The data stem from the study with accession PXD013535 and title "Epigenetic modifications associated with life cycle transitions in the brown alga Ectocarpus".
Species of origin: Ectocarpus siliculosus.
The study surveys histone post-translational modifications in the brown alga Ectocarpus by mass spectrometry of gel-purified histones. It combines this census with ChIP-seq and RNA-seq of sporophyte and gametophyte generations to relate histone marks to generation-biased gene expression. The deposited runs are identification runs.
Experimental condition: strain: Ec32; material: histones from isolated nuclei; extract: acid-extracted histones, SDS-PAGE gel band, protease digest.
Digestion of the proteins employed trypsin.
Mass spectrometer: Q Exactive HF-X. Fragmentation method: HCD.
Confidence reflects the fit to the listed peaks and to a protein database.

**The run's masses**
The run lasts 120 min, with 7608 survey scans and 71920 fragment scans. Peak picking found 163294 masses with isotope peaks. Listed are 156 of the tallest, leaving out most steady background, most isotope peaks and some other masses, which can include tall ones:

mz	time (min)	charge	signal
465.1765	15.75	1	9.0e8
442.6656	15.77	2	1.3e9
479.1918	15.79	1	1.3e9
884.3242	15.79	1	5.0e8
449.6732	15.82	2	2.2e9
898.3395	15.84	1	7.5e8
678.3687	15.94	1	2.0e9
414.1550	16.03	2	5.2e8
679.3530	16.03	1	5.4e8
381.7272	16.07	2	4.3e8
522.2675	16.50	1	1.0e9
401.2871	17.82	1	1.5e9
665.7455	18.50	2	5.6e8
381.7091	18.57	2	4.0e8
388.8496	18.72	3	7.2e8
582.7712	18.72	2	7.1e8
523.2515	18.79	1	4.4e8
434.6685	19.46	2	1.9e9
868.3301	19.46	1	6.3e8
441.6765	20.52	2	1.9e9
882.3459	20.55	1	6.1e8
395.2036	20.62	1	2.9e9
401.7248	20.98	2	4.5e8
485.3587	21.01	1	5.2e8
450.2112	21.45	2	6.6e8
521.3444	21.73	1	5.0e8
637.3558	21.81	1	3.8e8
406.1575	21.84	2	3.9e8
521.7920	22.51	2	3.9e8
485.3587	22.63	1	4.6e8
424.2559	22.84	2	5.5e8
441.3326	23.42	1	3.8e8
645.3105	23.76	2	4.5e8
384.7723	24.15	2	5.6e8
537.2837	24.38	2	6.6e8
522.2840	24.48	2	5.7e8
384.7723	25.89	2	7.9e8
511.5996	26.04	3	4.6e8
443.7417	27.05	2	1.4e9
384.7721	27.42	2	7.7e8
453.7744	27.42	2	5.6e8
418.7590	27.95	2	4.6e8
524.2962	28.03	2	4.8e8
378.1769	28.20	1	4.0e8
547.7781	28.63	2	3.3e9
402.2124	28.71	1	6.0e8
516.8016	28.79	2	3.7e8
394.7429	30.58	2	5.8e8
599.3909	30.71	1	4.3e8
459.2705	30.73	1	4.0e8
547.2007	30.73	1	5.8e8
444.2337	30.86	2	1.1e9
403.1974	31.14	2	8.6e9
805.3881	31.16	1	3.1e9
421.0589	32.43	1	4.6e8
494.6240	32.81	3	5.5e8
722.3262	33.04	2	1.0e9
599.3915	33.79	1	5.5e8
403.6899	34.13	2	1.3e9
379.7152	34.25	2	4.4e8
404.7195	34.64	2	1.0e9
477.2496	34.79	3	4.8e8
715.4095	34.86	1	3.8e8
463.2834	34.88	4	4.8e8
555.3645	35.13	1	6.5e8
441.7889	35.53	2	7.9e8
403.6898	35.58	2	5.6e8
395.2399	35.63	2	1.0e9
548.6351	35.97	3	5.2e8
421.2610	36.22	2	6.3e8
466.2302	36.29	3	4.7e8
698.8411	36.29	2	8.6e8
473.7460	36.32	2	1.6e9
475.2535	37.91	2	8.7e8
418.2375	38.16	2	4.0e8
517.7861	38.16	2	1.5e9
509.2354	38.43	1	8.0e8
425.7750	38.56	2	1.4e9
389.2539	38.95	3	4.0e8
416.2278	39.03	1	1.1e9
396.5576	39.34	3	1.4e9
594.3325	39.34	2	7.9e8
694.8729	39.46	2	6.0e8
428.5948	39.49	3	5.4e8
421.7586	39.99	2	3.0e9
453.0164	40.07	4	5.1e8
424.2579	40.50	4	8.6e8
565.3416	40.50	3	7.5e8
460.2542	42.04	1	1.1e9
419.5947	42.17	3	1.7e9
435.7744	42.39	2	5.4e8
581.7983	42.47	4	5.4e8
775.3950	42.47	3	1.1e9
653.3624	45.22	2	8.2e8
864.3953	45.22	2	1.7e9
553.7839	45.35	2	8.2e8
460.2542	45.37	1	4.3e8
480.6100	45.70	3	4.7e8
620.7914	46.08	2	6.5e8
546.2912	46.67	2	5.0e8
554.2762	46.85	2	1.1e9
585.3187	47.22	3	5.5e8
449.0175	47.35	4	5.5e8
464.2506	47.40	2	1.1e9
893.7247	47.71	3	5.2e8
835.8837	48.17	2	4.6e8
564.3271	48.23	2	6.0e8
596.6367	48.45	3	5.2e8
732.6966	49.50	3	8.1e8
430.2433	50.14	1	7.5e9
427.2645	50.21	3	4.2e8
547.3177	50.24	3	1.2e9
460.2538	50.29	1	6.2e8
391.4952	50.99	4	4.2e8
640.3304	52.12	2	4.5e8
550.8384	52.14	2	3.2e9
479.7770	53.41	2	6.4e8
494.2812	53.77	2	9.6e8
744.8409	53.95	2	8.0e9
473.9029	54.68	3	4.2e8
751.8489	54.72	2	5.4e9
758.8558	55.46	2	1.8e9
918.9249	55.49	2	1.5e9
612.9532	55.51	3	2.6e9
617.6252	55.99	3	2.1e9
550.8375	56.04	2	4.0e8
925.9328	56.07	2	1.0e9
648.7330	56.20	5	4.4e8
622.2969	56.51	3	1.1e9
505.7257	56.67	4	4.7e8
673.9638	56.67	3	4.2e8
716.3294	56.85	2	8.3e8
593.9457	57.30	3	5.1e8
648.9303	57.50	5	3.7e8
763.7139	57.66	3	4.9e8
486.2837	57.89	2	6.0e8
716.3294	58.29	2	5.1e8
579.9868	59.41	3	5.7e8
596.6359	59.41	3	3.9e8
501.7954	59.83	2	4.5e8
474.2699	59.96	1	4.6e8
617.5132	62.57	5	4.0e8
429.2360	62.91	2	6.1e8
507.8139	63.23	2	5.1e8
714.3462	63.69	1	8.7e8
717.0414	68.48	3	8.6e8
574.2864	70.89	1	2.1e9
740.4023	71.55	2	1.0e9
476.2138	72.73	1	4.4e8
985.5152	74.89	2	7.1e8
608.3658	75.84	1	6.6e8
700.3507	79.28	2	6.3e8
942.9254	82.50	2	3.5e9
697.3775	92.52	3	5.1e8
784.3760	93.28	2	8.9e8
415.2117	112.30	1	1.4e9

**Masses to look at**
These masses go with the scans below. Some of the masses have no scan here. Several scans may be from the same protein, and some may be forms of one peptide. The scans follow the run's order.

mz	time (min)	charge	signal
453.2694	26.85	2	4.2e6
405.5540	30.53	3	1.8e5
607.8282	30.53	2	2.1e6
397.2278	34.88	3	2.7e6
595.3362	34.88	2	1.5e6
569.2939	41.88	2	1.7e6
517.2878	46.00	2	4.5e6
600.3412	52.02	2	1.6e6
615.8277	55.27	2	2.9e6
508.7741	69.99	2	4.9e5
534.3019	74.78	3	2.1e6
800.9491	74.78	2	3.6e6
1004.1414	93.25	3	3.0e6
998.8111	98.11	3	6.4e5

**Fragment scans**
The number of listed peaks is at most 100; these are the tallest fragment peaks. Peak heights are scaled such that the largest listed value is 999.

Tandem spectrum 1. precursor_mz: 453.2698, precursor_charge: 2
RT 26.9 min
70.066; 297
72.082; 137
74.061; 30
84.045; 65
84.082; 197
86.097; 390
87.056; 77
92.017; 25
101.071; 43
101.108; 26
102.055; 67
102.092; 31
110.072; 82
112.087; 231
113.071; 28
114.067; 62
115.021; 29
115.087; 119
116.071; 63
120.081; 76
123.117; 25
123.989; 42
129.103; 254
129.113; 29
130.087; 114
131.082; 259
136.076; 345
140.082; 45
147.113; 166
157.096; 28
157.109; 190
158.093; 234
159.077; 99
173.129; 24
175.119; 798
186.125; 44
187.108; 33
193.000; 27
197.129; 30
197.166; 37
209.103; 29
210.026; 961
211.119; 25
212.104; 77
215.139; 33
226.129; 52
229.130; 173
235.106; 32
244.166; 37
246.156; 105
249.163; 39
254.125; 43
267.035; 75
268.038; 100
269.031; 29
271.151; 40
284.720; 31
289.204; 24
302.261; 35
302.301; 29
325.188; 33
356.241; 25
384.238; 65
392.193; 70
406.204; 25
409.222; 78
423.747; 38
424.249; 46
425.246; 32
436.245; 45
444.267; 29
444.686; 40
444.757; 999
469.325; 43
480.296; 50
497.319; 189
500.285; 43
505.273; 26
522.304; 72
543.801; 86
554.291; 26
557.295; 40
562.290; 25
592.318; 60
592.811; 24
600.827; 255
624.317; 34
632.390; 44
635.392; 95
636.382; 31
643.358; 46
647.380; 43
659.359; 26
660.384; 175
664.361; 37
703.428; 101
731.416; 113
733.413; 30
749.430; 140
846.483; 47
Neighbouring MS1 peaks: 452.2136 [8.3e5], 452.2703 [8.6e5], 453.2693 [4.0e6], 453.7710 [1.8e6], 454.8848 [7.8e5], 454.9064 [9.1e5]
Possible sequences:
1) RNLLYAR (secure, 99%)
Fragment assignments: 175.119 y1; 246.156 y2; 409.222 y3; 522.304 y4; 635.392 y5; 749.430 y6; 271.151 b2; 384.238 b3; 497.319 b4; 249.163 b4²⁺; 660.384 b5; 731.416 b6; 157.109 y1-H2O; 158.093 y1-NH3; 229.130 y2-NH3; 392.193 y3-NH3; 505.273 y4-NH3; 254.125 b2-NH3; 480.296 b4-NH3; 643.358 b5-NH3; 129.113 a1; 356.241 a3; 469.325 a4; 632.390 a5; 703.428 a6; 444.267 parent-H2O²⁺; 444.757 parent-NH3²⁺; 235.106 internal-YA; 86.097 imm. L/I; 87.056 imm. N; 112.087 imm. R-NH3; 136.076 imm. Y

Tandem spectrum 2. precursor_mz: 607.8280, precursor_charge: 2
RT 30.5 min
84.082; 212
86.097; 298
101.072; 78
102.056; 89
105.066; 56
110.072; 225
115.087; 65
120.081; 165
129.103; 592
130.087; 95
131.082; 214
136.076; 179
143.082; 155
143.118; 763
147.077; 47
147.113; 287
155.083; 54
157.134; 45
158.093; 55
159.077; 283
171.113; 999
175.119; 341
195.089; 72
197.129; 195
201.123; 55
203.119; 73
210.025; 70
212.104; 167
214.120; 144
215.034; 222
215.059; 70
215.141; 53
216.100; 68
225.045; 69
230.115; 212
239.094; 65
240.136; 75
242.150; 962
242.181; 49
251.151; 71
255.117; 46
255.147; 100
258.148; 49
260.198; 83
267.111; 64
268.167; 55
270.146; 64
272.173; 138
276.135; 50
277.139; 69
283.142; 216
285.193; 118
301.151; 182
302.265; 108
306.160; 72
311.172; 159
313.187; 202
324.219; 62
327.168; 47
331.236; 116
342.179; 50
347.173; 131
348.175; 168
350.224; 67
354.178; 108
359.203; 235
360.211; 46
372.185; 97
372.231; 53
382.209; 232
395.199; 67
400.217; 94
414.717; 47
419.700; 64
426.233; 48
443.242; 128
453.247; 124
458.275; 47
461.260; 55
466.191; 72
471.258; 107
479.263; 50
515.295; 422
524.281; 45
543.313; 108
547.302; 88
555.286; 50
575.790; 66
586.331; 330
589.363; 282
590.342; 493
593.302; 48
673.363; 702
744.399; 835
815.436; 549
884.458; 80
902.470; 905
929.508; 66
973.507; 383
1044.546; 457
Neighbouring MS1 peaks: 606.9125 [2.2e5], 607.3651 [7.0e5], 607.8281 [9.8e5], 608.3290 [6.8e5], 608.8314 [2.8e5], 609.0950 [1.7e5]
Possible sequences:
1) AVAASAASAGVSPR (secure, 99%)
Fragment assignments: 175.119 y1; 272.173 y2; 359.203 y3; 458.275 y4; 515.295 y5; 586.331 y6; 673.363 y7; 744.399 y8; 815.436 y9; 902.470 y10; 973.507 y11; 1044.546 y12; 171.113 b2; 242.150 b3; 313.187 b4; 400.217 b5; 471.258 b6; 158.093 y1-NH3; 255.147 y2-NH3; 342.179 y3-NH3; 884.458 y10-H2O; 382.209 b5-H2O; 453.247 b6-H2O; 524.281 b7-H2O; 143.118 a2; 285.193 a4; 115.087 internal-AA-CO; 131.082 internal-AS-CO; 143.082 internal-AA; 159.077 internal-AS; 212.104 internal-AAS-H2O; 216.100 internal-SAG; 230.115 internal-AAS; 301.151 internal-AASA

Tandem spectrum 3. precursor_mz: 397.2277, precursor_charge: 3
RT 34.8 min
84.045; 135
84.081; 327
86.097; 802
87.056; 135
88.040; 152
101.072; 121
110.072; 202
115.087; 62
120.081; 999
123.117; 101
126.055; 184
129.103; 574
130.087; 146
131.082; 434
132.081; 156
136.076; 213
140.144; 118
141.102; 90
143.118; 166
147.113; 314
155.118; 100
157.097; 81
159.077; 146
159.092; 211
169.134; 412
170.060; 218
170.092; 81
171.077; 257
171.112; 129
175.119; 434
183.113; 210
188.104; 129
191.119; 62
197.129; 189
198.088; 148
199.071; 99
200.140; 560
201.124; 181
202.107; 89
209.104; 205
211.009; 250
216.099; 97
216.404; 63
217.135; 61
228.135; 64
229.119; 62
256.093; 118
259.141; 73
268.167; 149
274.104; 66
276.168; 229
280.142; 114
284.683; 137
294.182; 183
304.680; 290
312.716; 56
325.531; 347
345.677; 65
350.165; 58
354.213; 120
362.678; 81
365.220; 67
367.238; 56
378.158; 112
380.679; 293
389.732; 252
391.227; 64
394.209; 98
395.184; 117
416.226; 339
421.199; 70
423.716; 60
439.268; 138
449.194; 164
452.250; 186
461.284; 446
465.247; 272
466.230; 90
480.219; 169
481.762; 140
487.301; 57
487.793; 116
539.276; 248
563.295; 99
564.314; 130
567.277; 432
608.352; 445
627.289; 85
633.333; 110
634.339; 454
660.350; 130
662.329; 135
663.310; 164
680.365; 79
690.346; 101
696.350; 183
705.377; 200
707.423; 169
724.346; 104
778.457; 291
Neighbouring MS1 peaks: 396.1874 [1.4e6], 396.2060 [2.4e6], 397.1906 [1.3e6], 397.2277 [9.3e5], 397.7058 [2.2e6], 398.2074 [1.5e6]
Possible sequences:
1) QSPVAVFGTKR (secure, 98%)
Fragment assignments: 175.119 y1; 461.284 y4; 608.352 y5; 304.680 y5²⁺; 707.423 y6; 354.213 y6²⁺; 778.457 y7; 389.732 y7²⁺; 439.268 y8²⁺; 487.793 y9²⁺; 325.531 y9³⁺; 216.099 b2; 198.088 b2-H2O; 199.071 b2-NH3; 394.209 b4-H2O; 465.247 b5-H2O; 466.230 b5-NH3; 564.314 b6-H2O; 101.072 a1; 188.104 a2; 391.227 parent-H2O³⁺; 268.167 internal-PVA; 84.045 imm. Q-NH3; 84.081 imm. K-NH3; 120.081 imm. F

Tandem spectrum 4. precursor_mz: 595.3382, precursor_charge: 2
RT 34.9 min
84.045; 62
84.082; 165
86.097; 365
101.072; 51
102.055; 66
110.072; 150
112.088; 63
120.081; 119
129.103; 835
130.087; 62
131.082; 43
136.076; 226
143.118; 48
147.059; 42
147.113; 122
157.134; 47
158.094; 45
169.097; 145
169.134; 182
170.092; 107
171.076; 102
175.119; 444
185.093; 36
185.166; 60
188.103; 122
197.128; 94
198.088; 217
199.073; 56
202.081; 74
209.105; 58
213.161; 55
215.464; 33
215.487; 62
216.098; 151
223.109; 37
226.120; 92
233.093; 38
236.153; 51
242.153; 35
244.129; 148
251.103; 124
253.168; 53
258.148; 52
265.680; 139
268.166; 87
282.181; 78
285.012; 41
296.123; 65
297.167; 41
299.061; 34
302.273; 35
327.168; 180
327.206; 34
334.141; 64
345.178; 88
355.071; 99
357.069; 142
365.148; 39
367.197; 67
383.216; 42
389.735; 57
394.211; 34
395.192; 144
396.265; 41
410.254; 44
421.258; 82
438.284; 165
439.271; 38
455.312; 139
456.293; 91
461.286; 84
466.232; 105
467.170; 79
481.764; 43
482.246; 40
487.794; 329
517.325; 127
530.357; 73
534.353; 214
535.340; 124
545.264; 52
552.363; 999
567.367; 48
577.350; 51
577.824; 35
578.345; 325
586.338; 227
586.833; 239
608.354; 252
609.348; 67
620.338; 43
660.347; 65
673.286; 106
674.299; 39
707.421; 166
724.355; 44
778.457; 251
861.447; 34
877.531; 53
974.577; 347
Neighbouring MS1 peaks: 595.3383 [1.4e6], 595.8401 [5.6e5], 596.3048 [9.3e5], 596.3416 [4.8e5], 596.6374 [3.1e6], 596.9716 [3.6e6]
The same neutral mass as scan 3, at another charge and at about the same time. Recurring here: that scan's y1, y4, y5, y6, y7, y7²⁺, y8²⁺ and y9²⁺.
Possible sequences:
1) QSPVAVFGTKR (secure, 99%)
Fragment assignments: 175.119 y1; 461.286 y4; 608.354 y5; 707.421 y6; 778.457 y7; 389.735 y7²⁺; 877.531 y8; 439.271 y8²⁺; 974.577 y9; 487.794 y9²⁺; 216.098 b2; 158.094 y1-NH3; 198.088 b2-H2O; 199.073 b2-NH3; 296.123 b3-NH3; 394.211 b4-H2O; 395.192 b4-NH3; 466.232 b5-NH3; 101.072 a1; 188.103 a2; 586.338 parent-H2O²⁺; 586.833 parent-NH3²⁺; 268.166 internal-PVA; 84.045 imm. Q-NH3; 84.082 imm. K-NH3; 112.088 imm. R-NH3; 120.081 imm. F

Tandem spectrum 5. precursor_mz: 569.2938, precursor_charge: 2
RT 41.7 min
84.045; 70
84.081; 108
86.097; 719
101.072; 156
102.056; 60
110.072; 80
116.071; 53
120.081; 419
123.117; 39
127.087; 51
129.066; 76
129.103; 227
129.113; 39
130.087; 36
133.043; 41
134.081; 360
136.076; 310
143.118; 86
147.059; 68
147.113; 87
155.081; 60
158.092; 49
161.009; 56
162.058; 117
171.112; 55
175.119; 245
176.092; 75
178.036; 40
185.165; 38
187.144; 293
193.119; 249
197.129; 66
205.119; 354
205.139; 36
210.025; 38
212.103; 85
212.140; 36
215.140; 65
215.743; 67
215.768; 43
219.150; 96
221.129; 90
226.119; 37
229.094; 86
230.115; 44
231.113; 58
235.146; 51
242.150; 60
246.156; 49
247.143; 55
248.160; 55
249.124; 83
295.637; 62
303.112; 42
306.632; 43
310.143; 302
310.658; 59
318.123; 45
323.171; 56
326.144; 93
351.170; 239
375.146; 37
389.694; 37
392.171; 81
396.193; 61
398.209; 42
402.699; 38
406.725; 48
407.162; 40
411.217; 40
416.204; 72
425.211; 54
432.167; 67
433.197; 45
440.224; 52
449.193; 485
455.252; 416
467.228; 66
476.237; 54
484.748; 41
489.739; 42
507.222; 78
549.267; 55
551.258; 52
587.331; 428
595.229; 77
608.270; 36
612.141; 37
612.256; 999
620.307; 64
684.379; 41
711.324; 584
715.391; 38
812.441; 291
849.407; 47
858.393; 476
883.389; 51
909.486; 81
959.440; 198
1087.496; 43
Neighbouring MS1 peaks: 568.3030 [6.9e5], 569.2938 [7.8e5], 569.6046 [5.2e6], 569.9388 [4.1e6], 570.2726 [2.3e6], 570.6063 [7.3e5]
Possible sequences:
1) GGGGPPQPPFAR (secure, 99%)
Fragment assignments: 175.119 y1; 246.156 y2; 587.331 y5; 715.391 y6; 812.441 y7; 406.725 y7²⁺; 909.486 y8; 455.252 y8²⁺; 229.094 b4; 326.144 b5; 551.258 b7; 158.092 y1-NH3; 398.209 y7-NH3²⁺; 84.045 imm. Q-NH3; 101.072 imm. Q; 120.081 imm. F; 129.113 imm. R

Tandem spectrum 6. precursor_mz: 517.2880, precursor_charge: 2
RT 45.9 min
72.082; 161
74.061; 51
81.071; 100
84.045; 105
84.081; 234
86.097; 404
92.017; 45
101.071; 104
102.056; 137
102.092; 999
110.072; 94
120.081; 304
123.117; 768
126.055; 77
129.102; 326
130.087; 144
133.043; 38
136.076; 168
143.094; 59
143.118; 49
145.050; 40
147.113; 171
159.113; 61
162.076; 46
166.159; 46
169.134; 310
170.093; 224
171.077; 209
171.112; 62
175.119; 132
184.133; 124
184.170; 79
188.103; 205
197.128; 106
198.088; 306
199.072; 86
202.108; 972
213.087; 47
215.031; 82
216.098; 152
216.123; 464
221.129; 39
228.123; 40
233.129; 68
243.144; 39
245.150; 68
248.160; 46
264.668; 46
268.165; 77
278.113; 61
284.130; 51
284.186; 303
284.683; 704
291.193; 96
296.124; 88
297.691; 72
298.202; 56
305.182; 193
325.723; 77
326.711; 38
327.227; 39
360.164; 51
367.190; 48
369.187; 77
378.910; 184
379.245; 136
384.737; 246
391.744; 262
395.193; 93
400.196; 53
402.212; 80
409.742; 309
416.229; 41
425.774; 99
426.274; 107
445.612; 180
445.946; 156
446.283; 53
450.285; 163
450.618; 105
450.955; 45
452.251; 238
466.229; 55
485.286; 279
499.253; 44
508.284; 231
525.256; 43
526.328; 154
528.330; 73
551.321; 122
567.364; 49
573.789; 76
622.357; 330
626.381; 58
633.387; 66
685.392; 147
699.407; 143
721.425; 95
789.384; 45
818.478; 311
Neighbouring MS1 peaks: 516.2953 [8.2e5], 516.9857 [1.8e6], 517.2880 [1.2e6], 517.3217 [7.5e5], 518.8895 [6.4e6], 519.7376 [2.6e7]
Relative to scan 3, the neutral mass is about 156.10 Da lighter. The peaks in common include scan 3's b2. Shifted by that mass, divided by the ion's charge: that scan's y4 to 305.182 (y3 here), y5 to 452.251 (y4 here), y6 to 551.321 (y5 here), y7 to 622.357 (y6 here), y9²⁺ to 409.742 (y8²⁺ here).
Possible sequences:
1) QSPVAVFGTK (secure, 99%)
Fragment assignments: 147.113 y1; 248.160 y2; 305.182 y3; 452.251 y4; 551.321 y5; 622.357 y6; 721.425 y7; 818.478 y8; 409.742 y8²⁺; 216.098 b2; 129.102 y1-H2O; 130.087 y1-NH3; 198.088 b2-H2O; 199.072 b2-NH3; 296.124 b3-NH3; 395.193 b4-NH3; 466.229 b5-NH3; 101.071 a1; 188.103 a2; 508.284 parent-H2O²⁺; 268.165 internal-PVA; 72.082 imm. V; 74.061 imm. T; 84.045 imm. Q-NH3; 84.081 imm. K-NH3; 120.081 imm. F

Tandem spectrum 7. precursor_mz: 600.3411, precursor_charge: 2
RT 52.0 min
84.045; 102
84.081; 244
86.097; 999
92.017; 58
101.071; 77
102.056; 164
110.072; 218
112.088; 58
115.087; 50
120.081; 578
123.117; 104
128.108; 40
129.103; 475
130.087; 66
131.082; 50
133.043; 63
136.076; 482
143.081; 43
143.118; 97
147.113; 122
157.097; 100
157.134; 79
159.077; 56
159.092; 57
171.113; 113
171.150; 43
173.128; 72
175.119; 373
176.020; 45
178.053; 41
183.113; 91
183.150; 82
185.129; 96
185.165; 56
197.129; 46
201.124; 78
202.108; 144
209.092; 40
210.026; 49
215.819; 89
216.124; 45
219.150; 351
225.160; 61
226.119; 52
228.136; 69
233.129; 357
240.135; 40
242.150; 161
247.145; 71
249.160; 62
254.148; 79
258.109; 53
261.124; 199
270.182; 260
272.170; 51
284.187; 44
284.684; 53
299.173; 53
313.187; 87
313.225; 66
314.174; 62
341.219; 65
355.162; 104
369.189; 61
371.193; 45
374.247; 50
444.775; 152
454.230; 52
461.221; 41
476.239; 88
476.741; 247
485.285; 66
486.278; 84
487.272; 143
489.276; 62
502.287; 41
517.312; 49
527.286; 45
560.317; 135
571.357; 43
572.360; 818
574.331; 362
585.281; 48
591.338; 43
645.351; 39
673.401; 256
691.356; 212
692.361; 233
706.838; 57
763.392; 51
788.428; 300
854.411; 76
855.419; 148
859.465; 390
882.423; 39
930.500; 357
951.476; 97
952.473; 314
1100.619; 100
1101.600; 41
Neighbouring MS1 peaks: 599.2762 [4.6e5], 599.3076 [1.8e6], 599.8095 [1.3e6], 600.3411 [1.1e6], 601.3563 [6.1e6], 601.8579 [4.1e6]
Possible sequences:
1) VGLAADVGTLQR (secure, 99%)
Fragment assignments: 175.119 y1; 517.312 y4; 574.331 y5; 673.401 y6; 788.428 y7; 859.465 y8; 930.500 y9; 1100.619 y11; 157.097 b2; 270.182 b3; 341.219 b4; 527.286 b6; 129.103 a2; 313.225 a4; 591.338 parent-H2O²⁺; 242.150 internal-GLA; 258.109 internal-AAD; 313.187 internal-GLAA; 371.193 internal-LAAD; 84.045 imm. Q-NH3; 86.097 imm. L/I; 101.071 imm. Q; 112.088 imm. R-NH3
Probably co-isolated: FVPYMAQSVR, charge 2, m/z 599.31; its peaks: 247.145 b2; 489.276 y4; 560.317 y5; 691.356 y6; 951.476 y8

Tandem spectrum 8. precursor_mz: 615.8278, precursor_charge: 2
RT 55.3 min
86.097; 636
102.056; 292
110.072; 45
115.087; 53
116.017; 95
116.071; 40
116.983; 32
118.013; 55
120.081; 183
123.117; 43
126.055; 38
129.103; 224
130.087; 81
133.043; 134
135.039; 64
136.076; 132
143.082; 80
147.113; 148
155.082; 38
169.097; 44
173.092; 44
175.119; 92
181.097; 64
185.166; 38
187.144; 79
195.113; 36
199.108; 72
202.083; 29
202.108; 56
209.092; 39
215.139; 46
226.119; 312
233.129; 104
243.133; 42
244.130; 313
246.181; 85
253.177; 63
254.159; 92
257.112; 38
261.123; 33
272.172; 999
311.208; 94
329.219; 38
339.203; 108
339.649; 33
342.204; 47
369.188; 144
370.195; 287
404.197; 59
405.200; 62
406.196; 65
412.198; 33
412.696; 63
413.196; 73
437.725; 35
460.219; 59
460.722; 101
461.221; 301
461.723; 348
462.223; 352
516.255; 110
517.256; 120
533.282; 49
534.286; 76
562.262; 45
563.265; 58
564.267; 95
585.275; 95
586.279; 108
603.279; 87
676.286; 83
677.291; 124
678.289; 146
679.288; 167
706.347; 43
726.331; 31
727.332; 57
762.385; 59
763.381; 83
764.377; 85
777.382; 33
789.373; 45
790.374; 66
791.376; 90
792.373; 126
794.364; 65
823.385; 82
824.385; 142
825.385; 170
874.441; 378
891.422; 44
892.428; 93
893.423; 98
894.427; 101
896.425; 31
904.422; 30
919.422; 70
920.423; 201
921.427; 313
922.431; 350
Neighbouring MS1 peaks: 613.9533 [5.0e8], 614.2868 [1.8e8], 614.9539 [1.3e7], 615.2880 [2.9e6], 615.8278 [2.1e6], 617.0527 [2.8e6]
Possible sequences:
1) AATLPATAFDPR (secure, 99%)
Fragment assignments: 175.119 y1; 272.172 y2; 706.347 y6; 777.382 y7; 874.441 y8; 437.725 y8²⁺; 143.082 b2; 244.130 b3; 254.159 y2-H2O; 369.188 y3-H2O; 516.255 y4-H2O; 226.119 b3-H2O; 339.203 b4-H2O; 115.087 a2; 603.279 internal-PATAFD; 86.097 imm. L/I; 120.081 imm. F

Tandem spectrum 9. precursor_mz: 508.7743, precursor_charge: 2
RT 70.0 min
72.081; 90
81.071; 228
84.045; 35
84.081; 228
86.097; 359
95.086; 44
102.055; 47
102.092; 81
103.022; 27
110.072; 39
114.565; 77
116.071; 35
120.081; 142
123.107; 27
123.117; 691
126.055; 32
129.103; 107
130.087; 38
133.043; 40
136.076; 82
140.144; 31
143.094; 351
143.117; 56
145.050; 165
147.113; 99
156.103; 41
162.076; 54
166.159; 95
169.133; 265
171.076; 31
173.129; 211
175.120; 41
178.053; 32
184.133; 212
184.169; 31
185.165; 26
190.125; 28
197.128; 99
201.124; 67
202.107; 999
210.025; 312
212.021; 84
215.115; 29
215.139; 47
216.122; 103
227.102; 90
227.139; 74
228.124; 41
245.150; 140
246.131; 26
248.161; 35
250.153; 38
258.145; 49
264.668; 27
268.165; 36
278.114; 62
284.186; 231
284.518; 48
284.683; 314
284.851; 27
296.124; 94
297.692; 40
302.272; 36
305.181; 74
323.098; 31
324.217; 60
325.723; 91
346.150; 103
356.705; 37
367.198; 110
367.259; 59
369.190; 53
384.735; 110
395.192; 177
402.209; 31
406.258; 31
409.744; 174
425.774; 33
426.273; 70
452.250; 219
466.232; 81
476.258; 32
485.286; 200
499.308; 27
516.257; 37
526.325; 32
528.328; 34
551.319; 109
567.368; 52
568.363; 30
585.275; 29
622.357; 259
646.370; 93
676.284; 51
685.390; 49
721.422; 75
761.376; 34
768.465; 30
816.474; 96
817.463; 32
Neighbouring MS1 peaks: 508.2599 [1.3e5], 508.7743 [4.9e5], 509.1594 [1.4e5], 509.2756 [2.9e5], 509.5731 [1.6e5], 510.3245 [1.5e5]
Compared with scan 6, this peptide measures about 17.03 Da lighter. The peaks in common include scan 6's y1, y2, y3, y4, y5, y6, y7 and y8²⁺.
Possible sequences:
1) [-17.0265]-QSPVAVFGTK (secure, 99%)
Fragment assignments: 147.113 y1; 248.161 y2; 305.181 y3; 452.250 y4; 551.319 y5; 622.357 y6; 721.422 y7; 409.744 y8²⁺; 296.124 b3; 395.192 b4; 466.232 b5; 129.103 y1-H2O; 130.087 y1-NH3; 278.114 b3-H2O; 84.045 a1; 171.076 a2; 367.198 a4; 72.081 imm. V; 84.081 imm. K-NH3; 120.081 imm. F

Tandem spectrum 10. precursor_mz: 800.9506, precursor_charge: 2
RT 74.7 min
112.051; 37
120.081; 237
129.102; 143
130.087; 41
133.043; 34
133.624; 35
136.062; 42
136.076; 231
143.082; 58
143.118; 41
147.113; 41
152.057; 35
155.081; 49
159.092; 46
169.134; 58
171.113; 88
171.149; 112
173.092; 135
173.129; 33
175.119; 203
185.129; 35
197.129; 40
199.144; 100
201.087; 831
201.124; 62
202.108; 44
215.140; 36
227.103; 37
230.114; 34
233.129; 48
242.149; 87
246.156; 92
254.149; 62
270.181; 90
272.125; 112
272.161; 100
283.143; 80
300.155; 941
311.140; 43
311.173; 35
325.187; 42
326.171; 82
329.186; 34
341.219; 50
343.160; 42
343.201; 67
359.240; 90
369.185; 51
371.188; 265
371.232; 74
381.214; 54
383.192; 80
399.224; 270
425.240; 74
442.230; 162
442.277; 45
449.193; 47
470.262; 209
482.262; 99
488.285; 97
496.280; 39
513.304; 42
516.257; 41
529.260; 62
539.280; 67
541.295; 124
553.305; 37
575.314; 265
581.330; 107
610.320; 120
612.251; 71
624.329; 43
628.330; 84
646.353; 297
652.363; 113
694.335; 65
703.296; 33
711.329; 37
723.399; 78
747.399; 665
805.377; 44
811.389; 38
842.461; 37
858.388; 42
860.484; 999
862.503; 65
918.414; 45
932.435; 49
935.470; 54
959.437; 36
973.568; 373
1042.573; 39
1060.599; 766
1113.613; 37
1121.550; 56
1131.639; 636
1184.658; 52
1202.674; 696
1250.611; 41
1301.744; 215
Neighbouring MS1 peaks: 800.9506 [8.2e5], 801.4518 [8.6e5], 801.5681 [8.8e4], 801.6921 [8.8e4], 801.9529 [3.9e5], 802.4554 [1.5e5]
Possible sequences:
1) AEVVAASILTASEIAR (secure, 99%)
Fragment assignments: 175.119 y1; 246.156 y2; 359.240 y3; 488.285 y4; 575.314 y5; 646.353 y6; 747.399 y7; 860.484 y8; 973.568 y9; 1060.599 y10; 1131.639 y11; 1202.674 y12; 1301.744 y13; 201.087 b2; 300.155 b3; 399.224 b4; 470.262 b5; 541.295 b6; 628.330 b7; 1113.613 b12; 1184.658 y12-H2O; 381.214 b4-H2O; 610.320 b7-H2O; 723.399 b8-H2O; 173.092 a2; 272.161 a3; 371.232 a4; 513.304 a6; 143.082 internal-AA; 143.118 internal-VA-CO; 171.113 internal-VA; 171.149 internal-VV-CO; 173.129 internal-SI-CO; 185.129 internal-IA; 197.129 internal-LT-H2O; 199.144 internal-VV; 201.124 internal-SI; 215.140 internal-LT; 230.114 internal-AAS; 242.149 internal-VAA; 270.181 internal-VVA; 341.219 internal-VVAA

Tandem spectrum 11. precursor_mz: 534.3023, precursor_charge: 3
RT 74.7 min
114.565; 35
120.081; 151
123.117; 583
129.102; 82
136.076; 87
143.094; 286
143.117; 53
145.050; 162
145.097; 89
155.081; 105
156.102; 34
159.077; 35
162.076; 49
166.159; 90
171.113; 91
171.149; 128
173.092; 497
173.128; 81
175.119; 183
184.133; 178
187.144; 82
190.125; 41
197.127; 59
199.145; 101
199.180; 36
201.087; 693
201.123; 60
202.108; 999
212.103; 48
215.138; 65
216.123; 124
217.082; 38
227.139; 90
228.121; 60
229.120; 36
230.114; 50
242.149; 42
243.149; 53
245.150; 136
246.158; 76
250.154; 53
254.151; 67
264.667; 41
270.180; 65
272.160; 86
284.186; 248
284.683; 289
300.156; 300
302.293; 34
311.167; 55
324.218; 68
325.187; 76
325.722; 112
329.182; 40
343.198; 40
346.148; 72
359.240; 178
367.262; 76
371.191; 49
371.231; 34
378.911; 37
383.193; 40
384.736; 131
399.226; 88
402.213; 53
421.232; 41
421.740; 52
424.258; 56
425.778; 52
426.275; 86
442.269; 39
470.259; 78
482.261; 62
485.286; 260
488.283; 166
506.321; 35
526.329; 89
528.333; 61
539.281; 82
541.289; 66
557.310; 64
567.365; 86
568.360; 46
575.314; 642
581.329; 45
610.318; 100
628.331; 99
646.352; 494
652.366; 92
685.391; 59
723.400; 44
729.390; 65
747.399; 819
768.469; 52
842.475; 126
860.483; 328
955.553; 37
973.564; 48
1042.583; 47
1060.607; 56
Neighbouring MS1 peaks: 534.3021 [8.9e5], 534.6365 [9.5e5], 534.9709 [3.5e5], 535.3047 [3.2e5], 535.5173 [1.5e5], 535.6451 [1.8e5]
The same neutral mass as scan 10, at another charge and at about the same time. Shared peaks include scan 10's y3, y4, y5, y6, y7, y8, y9 and y10.
Possible sequences:
1) AEVVAASILTASEIAR (secure, 99%)
Fragment assignments: 175.119 y1; 246.158 y2; 359.240 y3; 488.283 y4; 575.314 y5; 646.352 y6; 747.399 y7; 860.483 y8; 973.564 y9; 1060.607 y10; 201.087 b2; 300.156 b3; 399.226 b4; 470.259 b5; 628.331 b7; 955.553 b10; 557.310 y5-H2O; 729.390 y7-H2O; 842.475 y8-H2O; 421.740 y8-H2O²⁺; 1042.583 y10-H2O; 610.318 b7-H2O; 723.400 b8-H2O; 173.092 a2; 272.160 a3; 371.231 a4; 442.269 a5; 143.117 internal-VA-CO; 159.077 internal-AS; 171.113 internal-VA; 171.149 internal-VV-CO; 173.128 internal-SI-CO; 187.144 internal-LT-CO; 197.127 internal-LT-H2O; 199.145 internal-VV; 201.123 internal-SI; 212.103 internal-AAS-H2O; 215.138 internal-LT; 217.082 internal-SE; 229.120 internal-EV; 230.114 internal-AAS; 242.149 internal-VAA; 270.180 internal-VVA; 329.182 internal-VAAS; 343.198 internal-AASI

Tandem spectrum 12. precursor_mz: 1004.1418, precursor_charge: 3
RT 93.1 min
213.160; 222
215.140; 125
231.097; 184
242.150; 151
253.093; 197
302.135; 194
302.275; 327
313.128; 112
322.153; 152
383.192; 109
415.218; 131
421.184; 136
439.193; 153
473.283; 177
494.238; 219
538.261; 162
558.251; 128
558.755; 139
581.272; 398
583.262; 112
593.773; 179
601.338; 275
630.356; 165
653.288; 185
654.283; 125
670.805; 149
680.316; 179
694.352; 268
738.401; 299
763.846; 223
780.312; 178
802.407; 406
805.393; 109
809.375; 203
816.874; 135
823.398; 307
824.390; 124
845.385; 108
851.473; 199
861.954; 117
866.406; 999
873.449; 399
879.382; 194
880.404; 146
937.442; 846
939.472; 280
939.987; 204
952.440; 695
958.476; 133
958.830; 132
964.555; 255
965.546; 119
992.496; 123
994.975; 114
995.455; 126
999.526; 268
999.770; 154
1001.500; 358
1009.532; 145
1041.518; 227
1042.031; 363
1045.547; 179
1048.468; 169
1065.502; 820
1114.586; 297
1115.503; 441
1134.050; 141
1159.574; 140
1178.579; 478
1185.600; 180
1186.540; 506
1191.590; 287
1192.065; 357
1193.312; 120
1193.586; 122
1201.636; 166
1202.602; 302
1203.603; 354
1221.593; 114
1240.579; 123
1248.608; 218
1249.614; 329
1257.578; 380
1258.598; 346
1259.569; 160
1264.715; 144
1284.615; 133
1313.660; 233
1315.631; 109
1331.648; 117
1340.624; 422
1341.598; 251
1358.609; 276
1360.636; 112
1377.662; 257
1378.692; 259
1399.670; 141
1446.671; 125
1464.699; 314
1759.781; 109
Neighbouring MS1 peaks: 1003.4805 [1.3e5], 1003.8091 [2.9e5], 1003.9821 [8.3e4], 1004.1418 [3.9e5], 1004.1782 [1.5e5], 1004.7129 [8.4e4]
Possible sequences:
1) DHSVVDGLEYAATWSGAALQAGDLSTAM[+15.9949]R picked at isotope +2 (secure, 99%)
Fragment assignments: 322.153 y2; 494.238 y4; 581.272 y5; 694.352 y6; 809.375 y7; 866.406 y8; 937.442 y9; 1065.502 y10; 1178.579 y11; 1249.614 y12; 1377.662 y14; 1464.699 y15; 253.093 b2; 439.193 b4; 538.261 b5; 653.288 b6; 823.398 b8; 952.440 b9; 1115.503 b10; 558.251 b10²⁺; 1186.540 b11; 593.773 b11²⁺; 1257.578 b12; 1358.609 b13; 1759.781 b17; 880.404 b17²⁺; 630.356 y6-CH4SO; 802.407 y8-CH4SO; 1001.500 y10-CH4SO; 1048.468 y10-NH3; 1114.586 y11-CH4SO; 1360.636 y14-NH3; 421.184 b4-H2O; 805.393 b8-H2O; 1340.624 b13-H2O; 670.805 b13-H2O²⁺; 763.846 b14-H2O²⁺; 242.150 internal-LQ; 558.755 b10²⁺ M+1

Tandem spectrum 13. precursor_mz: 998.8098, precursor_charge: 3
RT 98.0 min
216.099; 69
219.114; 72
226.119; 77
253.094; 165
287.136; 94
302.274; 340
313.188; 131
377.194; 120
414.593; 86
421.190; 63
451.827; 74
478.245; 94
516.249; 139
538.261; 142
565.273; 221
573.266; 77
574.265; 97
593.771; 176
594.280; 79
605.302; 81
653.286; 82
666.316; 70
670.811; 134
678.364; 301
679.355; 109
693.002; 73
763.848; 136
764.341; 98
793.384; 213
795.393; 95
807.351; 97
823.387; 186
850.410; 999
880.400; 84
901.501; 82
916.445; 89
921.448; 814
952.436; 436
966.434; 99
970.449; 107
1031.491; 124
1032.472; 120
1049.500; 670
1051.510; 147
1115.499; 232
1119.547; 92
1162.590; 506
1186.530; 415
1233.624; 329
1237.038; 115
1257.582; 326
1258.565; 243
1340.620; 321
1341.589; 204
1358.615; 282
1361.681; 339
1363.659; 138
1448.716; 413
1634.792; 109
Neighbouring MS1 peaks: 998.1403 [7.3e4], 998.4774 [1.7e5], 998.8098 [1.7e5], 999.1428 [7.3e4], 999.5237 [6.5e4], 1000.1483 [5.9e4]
Possible sequences:
1) DHSVVDGLEYAATWSGAALQAGDLSTAMR picked at isotope +2 (secure, 99%)
Fragment assignments: 377.194 y3; 478.245 y4; 565.273 y5; 678.364 y6; 793.384 y7; 850.410 y8; 921.448 y9; 1049.500 y10; 1162.590 y11; 1233.624 y12; 1361.681 y14; 1448.716 y15; 1634.792 y16; 253.094 b2; 538.261 b5; 653.286 b6; 823.387 b8; 952.436 b9; 1115.499 b10; 1186.530 b11; 593.771 b11²⁺; 1257.582 b12; 1358.615 b13; 880.400 b17²⁺; 1031.491 y10-H2O; 1032.472 y10-NH3; 516.249 y10-H2O²⁺; 421.190 b4-H2O; 1340.620 b13-H2O; 670.811 b13-H2O²⁺; 763.848 b14-H2O²⁺; 807.351 b15-H2O²⁺; 795.393 a8; 216.099 internal-SGA; 287.136 internal-SGAA; 313.188 internal-ALQ

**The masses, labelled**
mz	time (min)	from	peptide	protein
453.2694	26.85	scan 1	RNLLYAR	Peroxisomal enoyl-coenzyme A hydratase (D8LBQ0)
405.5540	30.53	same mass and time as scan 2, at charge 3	AVAASAASAGVSPR	Peroxisomal enoyl-coenzyme A hydratase (D8LBQ0)
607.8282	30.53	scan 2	AVAASAASAGVSPR	Peroxisomal enoyl-coenzyme A hydratase (D8LBQ0)
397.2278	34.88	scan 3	QSPVAVFGTKR	Peroxisomal enoyl-coenzyme A hydratase (D8LBQ0)
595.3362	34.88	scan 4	QSPVAVFGTKR	Peroxisomal enoyl-coenzyme A hydratase (D8LBQ0)
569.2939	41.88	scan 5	GGGGPPQPPFAR	Uncharacterized protein (D8LGL6)
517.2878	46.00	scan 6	QSPVAVFGTK	Peroxisomal enoyl-coenzyme A hydratase (D8LBQ0)
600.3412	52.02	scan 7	VGLAADVGTLQR	Peroxisomal enoyl-coenzyme A hydratase (D8LBQ0)
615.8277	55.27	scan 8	AATLPATAFDPR	Uncharacterized protein (D8LGL6)
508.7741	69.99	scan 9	[-17.0265]-QSPVAVFGTK	Peroxisomal enoyl-coenzyme A hydratase (D8LBQ0)
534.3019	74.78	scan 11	AEVVAASILTASEIAR	Peroxisomal enoyl-coenzyme A hydratase (D8LBQ0)
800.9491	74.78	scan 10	AEVVAASILTASEIAR	Peroxisomal enoyl-coenzyme A hydratase (D8LBQ0)
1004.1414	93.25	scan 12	DHSVVDGLEYAATWSGAALQAGDLSTAM[+15.9949]R picked at isotope +2	Peroxisomal enoyl-coenzyme A hydratase (D8LBQ0)
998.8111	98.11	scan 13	DHSVVDGLEYAATWSGAALQAGDLSTAMR picked at isotope +2	Peroxisomal enoyl-coenzyme A hydratase (D8LBQ0)

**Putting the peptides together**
- Scans 1, 2, 3, 4, 6, 7, 9, 10, 11, 12 and 13: 7 peptides of Peroxisomal enoyl-coenzyme A hydratase (Esi_0000_0579, D8LBQ0). These scans cover residues 151-162, 225-238 and 243-304 of its 333 residues.
- Scans 5 and 8: 2 peptides of Uncharacterized protein (Esi_0174_0012, D8LGL6). These scans cover residues 12-23 and 94-105 of its 132 residues.